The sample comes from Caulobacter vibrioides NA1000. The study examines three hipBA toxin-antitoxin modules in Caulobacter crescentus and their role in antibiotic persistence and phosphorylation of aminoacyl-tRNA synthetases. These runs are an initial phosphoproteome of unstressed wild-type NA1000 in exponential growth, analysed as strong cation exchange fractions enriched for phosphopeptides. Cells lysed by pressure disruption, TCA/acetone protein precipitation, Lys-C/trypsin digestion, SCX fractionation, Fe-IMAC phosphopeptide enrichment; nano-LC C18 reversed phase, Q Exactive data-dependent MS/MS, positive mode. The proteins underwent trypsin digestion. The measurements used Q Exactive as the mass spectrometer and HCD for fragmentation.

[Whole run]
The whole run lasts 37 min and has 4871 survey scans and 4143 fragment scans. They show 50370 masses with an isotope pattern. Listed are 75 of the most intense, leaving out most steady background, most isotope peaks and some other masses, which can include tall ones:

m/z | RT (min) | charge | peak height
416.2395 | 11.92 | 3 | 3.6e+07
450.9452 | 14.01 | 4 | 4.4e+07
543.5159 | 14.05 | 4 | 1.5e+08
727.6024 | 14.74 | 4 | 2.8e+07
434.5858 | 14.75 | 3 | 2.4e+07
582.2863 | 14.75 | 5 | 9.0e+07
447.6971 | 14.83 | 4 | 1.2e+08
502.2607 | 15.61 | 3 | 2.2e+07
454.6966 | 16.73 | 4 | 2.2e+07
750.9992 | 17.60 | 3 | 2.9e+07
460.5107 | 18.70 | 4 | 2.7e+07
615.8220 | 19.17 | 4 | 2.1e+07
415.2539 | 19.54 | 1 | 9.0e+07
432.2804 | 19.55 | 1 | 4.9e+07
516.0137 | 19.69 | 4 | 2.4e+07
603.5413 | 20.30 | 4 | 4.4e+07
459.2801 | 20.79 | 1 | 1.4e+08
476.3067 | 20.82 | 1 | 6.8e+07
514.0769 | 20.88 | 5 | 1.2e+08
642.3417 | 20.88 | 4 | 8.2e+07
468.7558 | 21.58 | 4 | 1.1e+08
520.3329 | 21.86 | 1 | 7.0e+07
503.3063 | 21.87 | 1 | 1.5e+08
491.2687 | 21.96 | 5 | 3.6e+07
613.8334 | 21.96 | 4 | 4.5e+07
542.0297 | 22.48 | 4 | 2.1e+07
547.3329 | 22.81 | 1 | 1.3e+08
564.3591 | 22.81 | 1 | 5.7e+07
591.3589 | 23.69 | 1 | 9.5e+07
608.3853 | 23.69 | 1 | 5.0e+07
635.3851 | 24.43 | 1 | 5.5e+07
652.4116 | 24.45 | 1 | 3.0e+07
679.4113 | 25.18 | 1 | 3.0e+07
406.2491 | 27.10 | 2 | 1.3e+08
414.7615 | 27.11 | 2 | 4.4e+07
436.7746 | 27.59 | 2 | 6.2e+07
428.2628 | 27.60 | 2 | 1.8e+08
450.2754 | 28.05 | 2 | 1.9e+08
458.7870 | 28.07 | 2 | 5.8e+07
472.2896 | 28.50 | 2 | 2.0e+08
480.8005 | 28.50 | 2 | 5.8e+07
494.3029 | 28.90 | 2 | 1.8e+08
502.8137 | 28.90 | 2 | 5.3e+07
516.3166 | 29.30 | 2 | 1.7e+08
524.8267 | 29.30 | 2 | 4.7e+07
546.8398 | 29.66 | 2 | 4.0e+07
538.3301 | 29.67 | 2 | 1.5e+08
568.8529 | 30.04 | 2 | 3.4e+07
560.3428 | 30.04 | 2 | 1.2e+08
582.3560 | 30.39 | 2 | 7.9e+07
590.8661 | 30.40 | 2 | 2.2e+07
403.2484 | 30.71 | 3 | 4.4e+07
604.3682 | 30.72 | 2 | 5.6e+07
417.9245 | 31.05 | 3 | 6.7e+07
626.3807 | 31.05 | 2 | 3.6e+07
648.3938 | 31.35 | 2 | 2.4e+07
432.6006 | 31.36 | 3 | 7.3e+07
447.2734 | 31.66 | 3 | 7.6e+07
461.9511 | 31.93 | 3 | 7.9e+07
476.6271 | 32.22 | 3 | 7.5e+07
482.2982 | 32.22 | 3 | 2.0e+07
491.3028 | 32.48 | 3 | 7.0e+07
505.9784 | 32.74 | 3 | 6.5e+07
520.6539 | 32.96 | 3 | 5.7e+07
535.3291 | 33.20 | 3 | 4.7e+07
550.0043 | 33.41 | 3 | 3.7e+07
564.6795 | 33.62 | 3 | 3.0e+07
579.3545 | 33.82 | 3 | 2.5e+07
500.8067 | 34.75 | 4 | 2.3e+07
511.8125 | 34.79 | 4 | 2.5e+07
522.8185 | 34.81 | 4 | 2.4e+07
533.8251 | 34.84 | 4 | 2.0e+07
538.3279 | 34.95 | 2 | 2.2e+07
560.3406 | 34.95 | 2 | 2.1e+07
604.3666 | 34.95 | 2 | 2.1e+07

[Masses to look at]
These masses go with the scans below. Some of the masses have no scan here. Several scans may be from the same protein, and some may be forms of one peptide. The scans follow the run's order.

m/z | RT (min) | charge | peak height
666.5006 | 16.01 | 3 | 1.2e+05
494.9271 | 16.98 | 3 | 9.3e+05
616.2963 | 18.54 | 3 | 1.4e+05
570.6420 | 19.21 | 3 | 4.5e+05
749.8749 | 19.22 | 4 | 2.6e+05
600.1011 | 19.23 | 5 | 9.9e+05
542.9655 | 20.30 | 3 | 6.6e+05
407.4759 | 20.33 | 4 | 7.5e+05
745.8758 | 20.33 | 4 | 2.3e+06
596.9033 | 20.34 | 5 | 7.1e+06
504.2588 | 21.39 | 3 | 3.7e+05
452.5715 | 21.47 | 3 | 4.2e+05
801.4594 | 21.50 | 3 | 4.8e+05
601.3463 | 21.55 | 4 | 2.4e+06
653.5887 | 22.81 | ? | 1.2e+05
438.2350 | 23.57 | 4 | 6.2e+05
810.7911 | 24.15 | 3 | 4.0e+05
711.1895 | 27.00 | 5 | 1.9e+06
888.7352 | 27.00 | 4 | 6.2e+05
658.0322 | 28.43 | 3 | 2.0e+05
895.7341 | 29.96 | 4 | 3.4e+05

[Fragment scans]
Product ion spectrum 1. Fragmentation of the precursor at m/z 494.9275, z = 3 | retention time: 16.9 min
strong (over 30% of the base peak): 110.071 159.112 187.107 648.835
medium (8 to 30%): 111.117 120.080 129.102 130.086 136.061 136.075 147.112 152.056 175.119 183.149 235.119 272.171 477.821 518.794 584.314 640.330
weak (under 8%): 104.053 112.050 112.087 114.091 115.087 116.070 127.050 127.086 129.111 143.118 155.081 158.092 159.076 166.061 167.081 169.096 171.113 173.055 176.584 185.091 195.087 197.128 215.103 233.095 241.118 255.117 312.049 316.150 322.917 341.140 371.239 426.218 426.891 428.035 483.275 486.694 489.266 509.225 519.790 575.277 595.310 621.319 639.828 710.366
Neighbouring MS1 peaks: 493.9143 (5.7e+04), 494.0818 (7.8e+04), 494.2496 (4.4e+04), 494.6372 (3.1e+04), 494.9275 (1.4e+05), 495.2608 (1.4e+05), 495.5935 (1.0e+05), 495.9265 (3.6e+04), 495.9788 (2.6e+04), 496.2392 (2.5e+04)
Leading candidate: SVEMAMAHRVPVR
ID confidence: 99%
Fragment matches: 159.112 [a2], 648.835 [y11²⁺], 110.071 [Imm-H], 187.107 [b2], 584.314 [y10²⁺], 175.119 [y1], 518.794 [y9²⁺], 483.275 [y8²⁺], 639.828 [y11-H2O²⁺], 316.150 [b3], 104.053 [Imm-M], 371.239 [y3], 112.087 [Imm-R-NH3], 169.096 [b2-H2O], 197.128 [internal VP], 158.092 [y1-NH3]

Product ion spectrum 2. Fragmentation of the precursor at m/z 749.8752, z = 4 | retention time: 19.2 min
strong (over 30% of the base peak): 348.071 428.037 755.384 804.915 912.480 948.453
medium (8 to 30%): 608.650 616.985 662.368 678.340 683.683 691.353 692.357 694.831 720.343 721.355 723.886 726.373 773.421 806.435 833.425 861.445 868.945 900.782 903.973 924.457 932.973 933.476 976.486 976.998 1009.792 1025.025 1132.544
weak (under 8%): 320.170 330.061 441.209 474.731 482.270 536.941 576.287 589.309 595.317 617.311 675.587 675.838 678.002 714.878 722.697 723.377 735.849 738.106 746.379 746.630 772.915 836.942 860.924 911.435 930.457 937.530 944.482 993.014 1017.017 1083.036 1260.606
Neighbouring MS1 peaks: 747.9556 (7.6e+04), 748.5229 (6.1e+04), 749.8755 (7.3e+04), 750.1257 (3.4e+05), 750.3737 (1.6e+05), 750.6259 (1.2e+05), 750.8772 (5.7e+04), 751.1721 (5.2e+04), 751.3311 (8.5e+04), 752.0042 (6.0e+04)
Leading candidate: YRQQSGLDPSQQVQEAALRDHPM[Oxidation]VAR
ID confidence: 99%
Fragment matches: 948.453 [b8], 804.915 [y14²⁺], 755.384 [y13²⁺], 868.945 [y15²⁺], 683.683 [y18³⁺], 1025.025 [y18²⁺], 833.425 [b7], 933.476 [y16²⁺ M+1], 720.343 [b6], 726.373 [y6], 924.457 [y16-NH3²⁺], 1132.544 [b10], 932.973 [y16²⁺], 694.831 [b12²⁺], 976.486 [y17²⁺], 662.368 [y6-CH4SO], 691.353 [y12²⁺], 772.915 [y14-CH4SO²⁺], 1260.606 [b11], 836.942 [y15-CH4SO²⁺], 474.731 [b8²⁺], 746.379 [y13-H2O²⁺], 993.014 [y18-CH4SO²⁺], 576.287 [b4], 589.309 [y5], 441.209 [internal PSQQ], 735.849 [b13-NH3²⁺], 320.170 [b2], 536.941 [y14³⁺]

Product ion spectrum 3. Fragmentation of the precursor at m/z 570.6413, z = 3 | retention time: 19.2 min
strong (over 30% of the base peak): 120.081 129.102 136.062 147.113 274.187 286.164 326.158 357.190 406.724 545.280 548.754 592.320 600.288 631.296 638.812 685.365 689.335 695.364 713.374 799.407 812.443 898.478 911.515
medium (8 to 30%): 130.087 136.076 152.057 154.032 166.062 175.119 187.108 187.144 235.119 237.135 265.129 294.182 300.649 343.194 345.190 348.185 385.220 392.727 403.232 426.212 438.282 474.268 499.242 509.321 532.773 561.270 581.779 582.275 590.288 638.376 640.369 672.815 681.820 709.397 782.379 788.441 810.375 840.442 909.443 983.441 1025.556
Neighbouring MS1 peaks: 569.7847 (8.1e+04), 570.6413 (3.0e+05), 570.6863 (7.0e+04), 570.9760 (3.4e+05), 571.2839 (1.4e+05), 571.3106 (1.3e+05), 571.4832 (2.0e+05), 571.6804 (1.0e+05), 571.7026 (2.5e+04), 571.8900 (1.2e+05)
Leading candidate: [Formyl]-VHPHTLVVNNPAEVR
ID confidence: 90%
Fragment matches: 812.443 [b7], 713.374 [b6], 799.407 [y7], 685.365 [y6], 406.724 [b7²⁺], 274.187 [y2], 695.364 [b6-H2O], 357.190 [b6²⁺], 911.515 [b8], 286.164 [y5²⁺], 898.478 [y8], 600.288 [b5], 582.275 [b5-H2O], 175.119 [y1], 474.268 [y4], 235.119 [internal HP], 1025.556 [b9], 782.379 [y7-NH3], 265.129 [b2], 348.185 [b6-H2O²⁺], 300.649 [b5²⁺], 403.232 [y3], 499.242 [b4], 385.220 [y3-H2O], 237.135 [a2]

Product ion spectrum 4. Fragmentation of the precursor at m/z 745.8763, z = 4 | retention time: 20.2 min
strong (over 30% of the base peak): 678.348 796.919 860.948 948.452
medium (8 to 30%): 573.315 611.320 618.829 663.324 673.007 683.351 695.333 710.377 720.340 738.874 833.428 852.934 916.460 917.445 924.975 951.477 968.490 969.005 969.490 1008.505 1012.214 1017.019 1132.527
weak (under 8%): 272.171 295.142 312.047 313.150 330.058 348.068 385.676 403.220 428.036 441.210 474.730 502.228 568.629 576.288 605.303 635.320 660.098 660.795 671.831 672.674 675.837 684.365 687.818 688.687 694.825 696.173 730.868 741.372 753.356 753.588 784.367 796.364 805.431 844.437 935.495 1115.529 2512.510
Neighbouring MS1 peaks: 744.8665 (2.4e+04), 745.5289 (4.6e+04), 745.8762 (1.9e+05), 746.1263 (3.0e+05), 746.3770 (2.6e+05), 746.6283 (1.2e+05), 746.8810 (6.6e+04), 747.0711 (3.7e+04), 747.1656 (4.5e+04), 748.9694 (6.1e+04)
Compared with scan 2, the neutral mass is about 16.00 Da lighter. The peaks in common include that scan's b4, b6, b7, b8, b8²⁺, b10 and b12²⁺. Moved by the same mass, divided by the ion's charge: scan 2's y5 to 573.315, y6 to 710.377, y12²⁺ to 683.351, y14²⁺ to 796.919, y15²⁺ to 860.948.
Leading candidate: YRQQSGLDPSQQVQEAALRDHPMVAR
ID confidence: 99%
Fragment matches: 948.452 [b8], 796.919 [y14²⁺], 678.348 [y18³⁺], 860.948 [y15²⁺], 710.377 [y6], 833.428 [b7], 1017.019 [y18²⁺], 924.975 [y16²⁺], 1008.505 [y18-NH3²⁺], 916.460 [y16-NH3²⁺], 968.490 [y17²⁺], 720.340 [b6], 683.351 [y12²⁺], 618.829 [y11²⁺], 738.874 [y13-NH3²⁺], 1132.527 [b10], 663.324 [b5], 573.315 [y5], 805.431 [a7], 313.150 [internal PSQ], 474.730 [b8²⁺], 576.288 [b4], 741.372 [parent-H2O⁴⁺], 694.825 [b12²⁺], 295.142 [internal PSQ-H2O], 441.210 [internal PSQQ]

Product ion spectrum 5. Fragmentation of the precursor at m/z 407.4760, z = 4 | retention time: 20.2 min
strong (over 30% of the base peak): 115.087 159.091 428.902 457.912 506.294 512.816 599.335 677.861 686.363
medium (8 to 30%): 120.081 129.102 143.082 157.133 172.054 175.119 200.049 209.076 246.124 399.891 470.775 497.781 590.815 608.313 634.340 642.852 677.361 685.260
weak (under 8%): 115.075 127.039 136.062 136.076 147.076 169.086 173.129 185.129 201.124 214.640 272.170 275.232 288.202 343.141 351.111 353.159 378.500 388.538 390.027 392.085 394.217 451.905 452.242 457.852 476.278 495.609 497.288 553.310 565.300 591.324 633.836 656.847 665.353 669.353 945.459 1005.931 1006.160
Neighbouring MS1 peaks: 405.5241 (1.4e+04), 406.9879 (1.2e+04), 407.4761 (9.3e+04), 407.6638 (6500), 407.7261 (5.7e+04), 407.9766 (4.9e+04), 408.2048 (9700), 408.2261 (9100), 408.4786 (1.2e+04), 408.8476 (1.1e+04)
Leading candidate: AAISSWAALRGDRPR
ID confidence: 99%
Fragment matches: 457.912 [y12³⁺], 686.363 [y12²⁺], 506.294 [y9²⁺], 428.902 [y11³⁺], 115.087 [a2], 599.335 [y10²⁺], 159.091 [Imm-W], 642.852 [y11²⁺], 399.891 [y10³⁺], 497.781 [y9-NH3²⁺], 157.133 [internal AI-CO], 143.082 [b2], 634.340 [y11-NH3²⁺], 677.361 [y12-H2O²⁺], 175.119 [y1], 470.775 [y8²⁺], 590.815 [y10-NH3²⁺], 272.170 [y2], 495.609 [y13³⁺], 497.288 [y9-H2O²⁺], 201.124 [internal IS], 173.129 [internal IS-CO], 214.640 [y3²⁺], 185.129 [internal AI], 669.353 [b13-H2O²⁺]

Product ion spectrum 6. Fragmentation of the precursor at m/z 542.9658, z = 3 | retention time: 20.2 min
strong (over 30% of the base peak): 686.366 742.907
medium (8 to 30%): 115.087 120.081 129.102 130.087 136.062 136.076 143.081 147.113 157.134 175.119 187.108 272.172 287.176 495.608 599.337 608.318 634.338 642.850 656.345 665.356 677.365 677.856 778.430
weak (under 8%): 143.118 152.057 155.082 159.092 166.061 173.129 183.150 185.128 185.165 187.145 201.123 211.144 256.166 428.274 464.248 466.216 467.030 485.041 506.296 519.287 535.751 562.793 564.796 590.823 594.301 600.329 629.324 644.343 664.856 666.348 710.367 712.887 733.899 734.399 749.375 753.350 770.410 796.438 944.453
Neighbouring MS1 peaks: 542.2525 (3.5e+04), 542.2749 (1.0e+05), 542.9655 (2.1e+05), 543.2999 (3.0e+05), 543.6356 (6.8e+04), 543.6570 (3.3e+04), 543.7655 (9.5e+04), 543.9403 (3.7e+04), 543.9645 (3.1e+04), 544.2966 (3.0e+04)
Same neutral mass as scan 5, at another charge and at about the same time. Recurring here: scan 5's b2, y1, y2, y9²⁺, y10²⁺, y11²⁺, y12²⁺ and y13³⁺.
Leading candidate: AAISSWAALRGDRPR
ID confidence: 99%
Fragment matches: 686.366 [y12²⁺], 742.907 [y13²⁺], 642.850 [y11²⁺], 677.856 [y12-NH3²⁺], 495.608 [y13³⁺], 272.172 [y2], 677.365 [y12-H2O²⁺], 143.081 [b2], 115.087 [a2], 599.337 [y10²⁺], 157.134 [internal AI-CO], 175.119 [y1], 778.430 [y14²⁺], 634.338 [y11-NH3²⁺], 506.296 [y9²⁺], 428.274 [y3], 519.287 [y14³⁺], 734.399 [y13-NH3²⁺], 185.128 [internal AI], 733.899 [y13-H2O²⁺], 256.166 [b3], 201.123 [internal IS], 600.329 [y5], 173.129 [internal IS-CO], 590.823 [y10-NH3²⁺], 159.092 [Imm-W]

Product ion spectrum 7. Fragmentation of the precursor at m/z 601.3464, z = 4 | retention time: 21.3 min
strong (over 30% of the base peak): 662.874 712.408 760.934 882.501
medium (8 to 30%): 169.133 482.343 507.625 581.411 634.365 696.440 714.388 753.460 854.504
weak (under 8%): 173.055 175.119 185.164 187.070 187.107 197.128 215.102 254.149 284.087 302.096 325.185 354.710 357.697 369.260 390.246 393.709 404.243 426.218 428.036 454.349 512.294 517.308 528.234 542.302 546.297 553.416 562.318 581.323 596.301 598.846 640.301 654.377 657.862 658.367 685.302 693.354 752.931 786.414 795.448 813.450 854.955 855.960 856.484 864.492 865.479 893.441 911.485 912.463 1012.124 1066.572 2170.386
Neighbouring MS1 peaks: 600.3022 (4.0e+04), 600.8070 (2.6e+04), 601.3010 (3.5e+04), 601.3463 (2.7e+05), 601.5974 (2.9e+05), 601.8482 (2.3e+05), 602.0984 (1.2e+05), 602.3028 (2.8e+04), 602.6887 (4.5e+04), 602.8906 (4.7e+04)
Leading candidate: RVLLVDGEPVGAINRVPASGQVR
ID confidence: 99%
Fragment matches: 662.874 [y13²⁺], 882.501 [b8], 760.934 [y15²⁺], 712.408 [y14²⁺], 753.460 [b7], 507.625 [y15³⁺], 696.440 [b6], 169.133 [internal PV-CO], 854.504 [a8], 581.411 [b5], 482.343 [b4], 714.388 [y7], 634.365 [y12²⁺], 175.119 [y1], 197.128 [internal PV], 598.846 [y11²⁺], 553.416 [a5], 542.302 [y10²⁺], 302.096 [internal DGE], 254.149 [internal PVG], 454.349 [a4], 369.260 [b3], 187.070 [internal GE], 813.450 [y8], 864.492 [b8-H2O], 215.102 [internal VD], 562.318 [y22⁴⁺], 865.479 [b8-NH3], 357.697 [y7²⁺], 173.055 [internal DG], 187.107 [internal VD-CO], 325.185 [internal PVGA], 1066.572 [y10-NH3], 546.297 [y5], 911.485 [y18²⁺], 284.087 [internal DGE-H2O]

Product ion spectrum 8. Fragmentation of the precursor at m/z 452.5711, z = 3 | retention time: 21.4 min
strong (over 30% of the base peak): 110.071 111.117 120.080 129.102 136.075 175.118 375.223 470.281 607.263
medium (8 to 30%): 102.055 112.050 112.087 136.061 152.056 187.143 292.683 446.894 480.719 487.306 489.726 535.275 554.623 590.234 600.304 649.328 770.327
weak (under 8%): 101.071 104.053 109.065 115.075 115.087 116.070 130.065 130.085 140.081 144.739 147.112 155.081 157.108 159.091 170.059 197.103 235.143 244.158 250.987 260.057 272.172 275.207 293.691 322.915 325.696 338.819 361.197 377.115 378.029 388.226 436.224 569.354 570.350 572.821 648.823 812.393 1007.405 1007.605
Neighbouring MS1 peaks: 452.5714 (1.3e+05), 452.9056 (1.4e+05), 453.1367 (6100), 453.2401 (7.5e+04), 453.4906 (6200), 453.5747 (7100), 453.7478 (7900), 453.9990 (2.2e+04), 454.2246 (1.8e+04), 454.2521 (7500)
Leading candidate: RGFMDYVGVRR
ID confidence: 99%
Fragment matches: 375.223 [y6²⁺], 607.263 [b5], 136.075 [Imm-Y], 175.118 [y1], 470.281 [y4-NH3], 120.080 [Imm-F], 600.304 [y10²⁺], 487.306 [y4], 446.894 [parent-NH3³⁺], 112.087 [Imm-R-NH3], 770.327 [b6], 590.234 [b5-NH3], 293.691 [y5²⁺], 569.354 [y5-NH3], 197.103 [b2-NH3], 157.108 [y1-H2O], 361.197 [b3], 104.053 [Imm-M], 244.158 [y4²⁺]

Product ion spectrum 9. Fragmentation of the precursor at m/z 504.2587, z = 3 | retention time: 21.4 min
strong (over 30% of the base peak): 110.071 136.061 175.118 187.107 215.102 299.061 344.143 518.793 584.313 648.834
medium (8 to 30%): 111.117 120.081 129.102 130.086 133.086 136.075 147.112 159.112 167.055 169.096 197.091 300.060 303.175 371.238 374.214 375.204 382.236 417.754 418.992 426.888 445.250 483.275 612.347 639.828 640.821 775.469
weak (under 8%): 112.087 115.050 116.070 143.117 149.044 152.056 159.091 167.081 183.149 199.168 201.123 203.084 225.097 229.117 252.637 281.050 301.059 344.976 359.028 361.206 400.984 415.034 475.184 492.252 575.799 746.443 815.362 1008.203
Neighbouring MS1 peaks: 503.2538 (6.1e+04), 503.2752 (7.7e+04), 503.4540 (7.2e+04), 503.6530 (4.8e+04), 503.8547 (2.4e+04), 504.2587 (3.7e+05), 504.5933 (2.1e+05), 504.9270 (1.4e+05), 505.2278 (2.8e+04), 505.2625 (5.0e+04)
Relative to scan 1, the neutral mass is about 27.99 Da heavier. The peaks in common include scan 1's y1, y3, y8²⁺, y9²⁺, y10²⁺ and y11²⁺. Moved by the same mass: that scan's b2 to 215.102, b3 to 344.143.
Leading candidate: [Formyl]-SVEMAMAHRVPVR
ID confidence: 80%
Fragment matches: 584.313 [y10²⁺], 648.834 [y11²⁺], 518.793 [y9²⁺], 110.071 [Imm-H], 175.118 [y1], 215.102 [b2], 187.107 [a2], 344.143 [b3], 483.275 [y8²⁺], 639.828 [y11-H2O²⁺], 417.754 [y7²⁺], 197.091 [b2-H2O], 382.236 [y6²⁺], 371.238 [y3], 112.087 [Imm-R-NH3], 229.117 [internal VE], 575.799 [y10-NH3²⁺], 746.443 [y6-NH3], 203.084 [internal MA], 475.184 [b4], 201.123 [internal VE-CO]

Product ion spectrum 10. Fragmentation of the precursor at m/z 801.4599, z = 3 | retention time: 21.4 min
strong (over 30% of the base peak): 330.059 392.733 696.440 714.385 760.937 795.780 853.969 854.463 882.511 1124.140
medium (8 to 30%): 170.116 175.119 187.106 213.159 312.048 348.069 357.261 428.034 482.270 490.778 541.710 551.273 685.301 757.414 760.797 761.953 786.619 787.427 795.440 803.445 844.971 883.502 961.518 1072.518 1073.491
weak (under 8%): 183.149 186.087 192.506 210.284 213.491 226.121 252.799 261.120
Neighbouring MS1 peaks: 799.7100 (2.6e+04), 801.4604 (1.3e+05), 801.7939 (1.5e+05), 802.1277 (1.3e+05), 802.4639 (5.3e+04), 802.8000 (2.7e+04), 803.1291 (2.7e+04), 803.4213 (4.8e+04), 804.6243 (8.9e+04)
Same neutral mass as scan 7, in a different charge state and at about the same time. Recurring here: scan 7's b6, b8, y1, y7 and y15²⁺.
Leading candidate: RVLLVDGEPVGAINRVPASGQVR
ID confidence: 60%
Fragment matches: 854.463 [y17²⁺ M+1], 696.440 [b6], 853.969 [y17²⁺], 795.780 [parent-NH3³⁺], 882.511 [b8], 760.937 [y15²⁺], 714.385 [y7], 175.119 [y1], 844.971 [y17-H2O²⁺], 213.159 [internal VL], 186.087 [internal GQ]

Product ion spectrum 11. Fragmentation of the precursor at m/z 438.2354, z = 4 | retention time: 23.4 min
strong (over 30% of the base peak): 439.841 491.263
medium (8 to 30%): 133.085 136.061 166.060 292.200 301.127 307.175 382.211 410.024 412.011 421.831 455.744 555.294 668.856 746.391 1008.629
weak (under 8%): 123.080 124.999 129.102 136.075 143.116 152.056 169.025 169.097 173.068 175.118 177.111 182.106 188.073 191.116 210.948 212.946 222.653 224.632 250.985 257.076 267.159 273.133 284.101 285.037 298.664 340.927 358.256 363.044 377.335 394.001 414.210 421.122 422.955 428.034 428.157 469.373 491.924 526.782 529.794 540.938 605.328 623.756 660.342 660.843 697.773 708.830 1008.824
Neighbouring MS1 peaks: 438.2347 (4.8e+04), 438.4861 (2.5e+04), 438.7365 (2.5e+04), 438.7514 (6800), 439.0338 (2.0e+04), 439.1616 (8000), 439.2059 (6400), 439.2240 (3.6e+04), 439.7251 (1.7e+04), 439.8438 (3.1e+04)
Leading candidate: LYHQVGAAFGFDRLR
ID confidence: 99%
Fragment matches: 491.263 [y8²⁺], 555.294 [y10²⁺], 455.744 [y7²⁺], 668.856 [y12²⁺], 382.211 [y6²⁺], 746.391 [y6-NH3], 175.118 [y1], 491.924 [y13³⁺], 660.843 [y12-NH3²⁺ M+1], 526.782 [y9²⁺], 660.342 [y12-NH3²⁺], 136.075 [Imm-Y], 414.210 [b3], 222.653 [y3²⁺]

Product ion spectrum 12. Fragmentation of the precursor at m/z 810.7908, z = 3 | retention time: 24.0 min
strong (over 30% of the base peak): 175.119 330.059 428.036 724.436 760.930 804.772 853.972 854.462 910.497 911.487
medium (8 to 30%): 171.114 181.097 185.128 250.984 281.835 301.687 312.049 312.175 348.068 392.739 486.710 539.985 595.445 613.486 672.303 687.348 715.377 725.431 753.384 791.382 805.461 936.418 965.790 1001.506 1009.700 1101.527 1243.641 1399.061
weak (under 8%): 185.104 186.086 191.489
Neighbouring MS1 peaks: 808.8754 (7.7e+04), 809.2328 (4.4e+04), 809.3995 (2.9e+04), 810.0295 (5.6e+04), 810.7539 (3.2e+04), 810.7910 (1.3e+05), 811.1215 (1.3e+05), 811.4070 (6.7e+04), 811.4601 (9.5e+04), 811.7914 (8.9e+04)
Leading candidate: [Formyl]-RVLLVDGEPVGAINRVPASGQVR
ID confidence: 35%
Fragment matches: 853.972 [y17²⁺], 724.436 [b6], 910.497 [b8], 175.119 [y1], 911.487 [y18²⁺], 760.930 [y15²⁺], 185.128 [internal AI], 186.086 [internal GQ], 185.104 [b1]

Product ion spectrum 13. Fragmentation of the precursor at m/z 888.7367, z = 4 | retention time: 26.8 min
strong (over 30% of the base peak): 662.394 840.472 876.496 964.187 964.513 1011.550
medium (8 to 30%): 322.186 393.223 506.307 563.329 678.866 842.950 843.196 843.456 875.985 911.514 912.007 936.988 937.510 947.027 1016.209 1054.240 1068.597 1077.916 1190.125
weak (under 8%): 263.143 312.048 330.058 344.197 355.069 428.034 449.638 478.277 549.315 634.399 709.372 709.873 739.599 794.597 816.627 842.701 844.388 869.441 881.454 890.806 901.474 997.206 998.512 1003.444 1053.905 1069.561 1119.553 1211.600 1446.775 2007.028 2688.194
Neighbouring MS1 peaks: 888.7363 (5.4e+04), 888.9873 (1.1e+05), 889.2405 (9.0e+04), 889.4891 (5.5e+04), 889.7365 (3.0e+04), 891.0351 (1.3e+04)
Leading candidate: IAHALGVPAGASKDEIEAAAPLIPIVTSGDRIQDR
ID confidence: 90%
Fragment matches: 840.472 [y15²⁺], 662.394 [b7], 1011.550 [y19²⁺], 322.186 [b3], 393.223 [b4], 947.027 [y18²⁺], 506.307 [b5], 875.985 [y16²⁺], 1016.209 [y30³⁺], 563.329 [b6], 911.514 [y17²⁺], 936.988 [b20²⁺], 678.866 [y12²⁺], 843.196 [y33⁴⁺ M+2], 842.950 [y33⁴⁺ M+1], 1190.125 [y22²⁺], 842.701 [y33⁴⁺], 709.873 [b15²⁺ M+1], 901.474 [b19²⁺], 997.206 [y29³⁺], 634.399 [a7], 709.372 [b15²⁺], 1053.905 [y31³⁺], 344.197 [y5²⁺]

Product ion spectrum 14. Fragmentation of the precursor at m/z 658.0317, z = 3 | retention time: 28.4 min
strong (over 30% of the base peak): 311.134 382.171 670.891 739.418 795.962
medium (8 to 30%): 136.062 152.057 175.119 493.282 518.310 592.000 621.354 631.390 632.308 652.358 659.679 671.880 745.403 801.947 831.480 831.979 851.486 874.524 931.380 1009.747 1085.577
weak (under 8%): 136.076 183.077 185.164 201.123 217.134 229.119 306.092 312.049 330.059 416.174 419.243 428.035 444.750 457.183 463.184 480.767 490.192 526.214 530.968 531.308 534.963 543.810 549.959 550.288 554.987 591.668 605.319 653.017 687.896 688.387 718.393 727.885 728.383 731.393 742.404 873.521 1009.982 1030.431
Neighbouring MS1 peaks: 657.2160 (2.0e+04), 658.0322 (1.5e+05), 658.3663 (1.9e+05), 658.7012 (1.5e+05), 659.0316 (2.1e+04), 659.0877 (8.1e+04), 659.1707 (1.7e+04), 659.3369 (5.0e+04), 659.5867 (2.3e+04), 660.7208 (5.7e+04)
Leading candidate: [Gln->pyro-Glu]-QAQALHVRPDLEIVMLR
ID confidence: 99%
Fragment matches: 739.418 [y12²⁺], 311.134 [b3], 382.171 [b4], 795.962 [y13²⁺], 670.891 [y11²⁺], 621.354 [y10²⁺], 831.979 [y14²⁺ M+1], 831.480 [y14²⁺], 632.308 [b6], 652.358 [parent-NH3³⁺], 631.390 [y5], 518.310 [y4], 175.119 [y1], 873.521 [y7], 728.383 [b13²⁺ M+1], 550.288 [b10²⁺], 727.885 [b13²⁺], 229.119 [internal DL], 731.393 [b7], 183.077 [b2], 419.243 [y3], 201.123 [internal DL-CO]

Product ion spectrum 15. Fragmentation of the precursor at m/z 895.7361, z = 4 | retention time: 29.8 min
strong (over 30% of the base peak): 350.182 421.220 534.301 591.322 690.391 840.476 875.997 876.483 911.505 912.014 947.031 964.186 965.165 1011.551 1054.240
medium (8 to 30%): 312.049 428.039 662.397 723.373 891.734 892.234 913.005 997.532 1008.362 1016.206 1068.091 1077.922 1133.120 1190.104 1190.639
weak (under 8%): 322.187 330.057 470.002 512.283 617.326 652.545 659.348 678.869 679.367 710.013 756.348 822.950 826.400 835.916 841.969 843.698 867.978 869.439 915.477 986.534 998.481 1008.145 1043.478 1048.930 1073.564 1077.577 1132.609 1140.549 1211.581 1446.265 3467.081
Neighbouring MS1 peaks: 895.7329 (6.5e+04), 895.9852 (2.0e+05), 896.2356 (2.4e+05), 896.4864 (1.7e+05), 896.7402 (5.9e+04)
Leading candidate: [Formyl]-IAHALGVPAGASKDEIEAAAPLIPIVTSGDRIQDR
ID confidence: 40%
Fragment matches: 690.391 [b7], 840.476 [y15²⁺], 964.186 [y28³⁺], 421.220 [b4], 534.301 [b5], 591.322 [b6], 965.165 [b30³⁺], 912.014 [y17²⁺ M+1], 1011.551 [y19²⁺], 350.182 [b3], 947.031 [y18²⁺], 875.997 [y16²⁺], 911.505 [y17²⁺], 1068.091 [y20²⁺], 723.373 [b15²⁺], 1016.206 [y30³⁺], 662.397 [a7], 1077.577 [y32³⁺], 986.534 [b11], 679.367 [y12²⁺ M+1], 1132.609 [y21²⁺], 322.187 [a3], 1073.564 [b12], 678.869 [y12²⁺], 915.477 [b19²⁺], 512.283 [internal PAGASK], 835.916 [b17-NH3²⁺]

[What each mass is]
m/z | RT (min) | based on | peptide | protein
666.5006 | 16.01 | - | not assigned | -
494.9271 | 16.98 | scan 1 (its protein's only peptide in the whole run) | SVEMAMAHRVPVR | Aspartokinase (A0A0H3C6R1) (rests on one peptide)
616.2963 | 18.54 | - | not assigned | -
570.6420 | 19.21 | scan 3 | [Formyl]-VHPHTLVVNNPAEVR | gshB
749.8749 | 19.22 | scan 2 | YRQQSGLDPSQQVQEAALRDHPM[Oxidation]VAR | gdhZ
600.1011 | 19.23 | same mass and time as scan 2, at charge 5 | YRQQSGLDPSQQVQEAALRDHPM[Oxidation]VAR | gdhZ
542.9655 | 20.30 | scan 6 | AAISSWAALRGDRPR | gdhZ
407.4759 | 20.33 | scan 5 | AAISSWAALRGDRPR | gdhZ
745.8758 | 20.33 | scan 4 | YRQQSGLDPSQQVQEAALRDHPMVAR | gdhZ
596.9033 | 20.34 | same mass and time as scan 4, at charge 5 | YRQQSGLDPSQQVQEAALRDHPMVAR | gdhZ
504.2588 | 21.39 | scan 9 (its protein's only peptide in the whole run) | [Formyl]-SVEMAMAHRVPVR (uncertain) | Aspartokinase (A0A0H3C6R1), if the peptide is right (rests on one peptide)
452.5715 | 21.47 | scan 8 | RGFMDYVGVRR | gdhZ
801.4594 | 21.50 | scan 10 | RVLLVDGEPVGAINRVPASGQVR (uncertain) | gshB, if the peptide is right
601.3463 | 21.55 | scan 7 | RVLLVDGEPVGAINRVPASGQVR | gshB
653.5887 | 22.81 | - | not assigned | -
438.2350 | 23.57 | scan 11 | LYHQVGAAFGFDRLR | gdhZ
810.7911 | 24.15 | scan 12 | [Formyl]-RVLLVDGEPVGAINRVPASGQVR (only a guess) | gshB, if the peptide is right
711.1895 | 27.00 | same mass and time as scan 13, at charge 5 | IAHALGVPAGASKDEIEAAAPLIPIVTSGDRIQDR | hemC
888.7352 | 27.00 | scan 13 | IAHALGVPAGASKDEIEAAAPLIPIVTSGDRIQDR | hemC
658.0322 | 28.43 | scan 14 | [Gln->pyro-Glu]-QAQALHVRPDLEIVMLR | hemC
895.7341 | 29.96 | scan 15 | [Formyl]-IAHALGVPAGASKDEIEAAAPLIPIVTSGDRIQDR (only a guess) | hemC, if the peptide is right

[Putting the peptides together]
- Scans 2, 4, 5, 6, 8 and 11: 4 peptides of NAD-specific glutamate dehydrogenase GdhZ (gdhZ, A0A0H3C571). These scans cover residues 287-297, 660-685, 1491-1505 and 1558-1572 of its 1607 residues.
- Scans 3 and 7: 2 peptides of Glutathione synthetase (gshB, Q9ABS9). These scans cover residues 107-121 and 211-233 of its 317 residues. Scans 10 and 12 may belong here too.
- Scans 13 and 14: 2 peptides of Porphobilinogen deaminase (hemC, B8GXG1). These scans cover residues 28-62 and 144-160 of its 322 residues. Scan 15 may belong here too.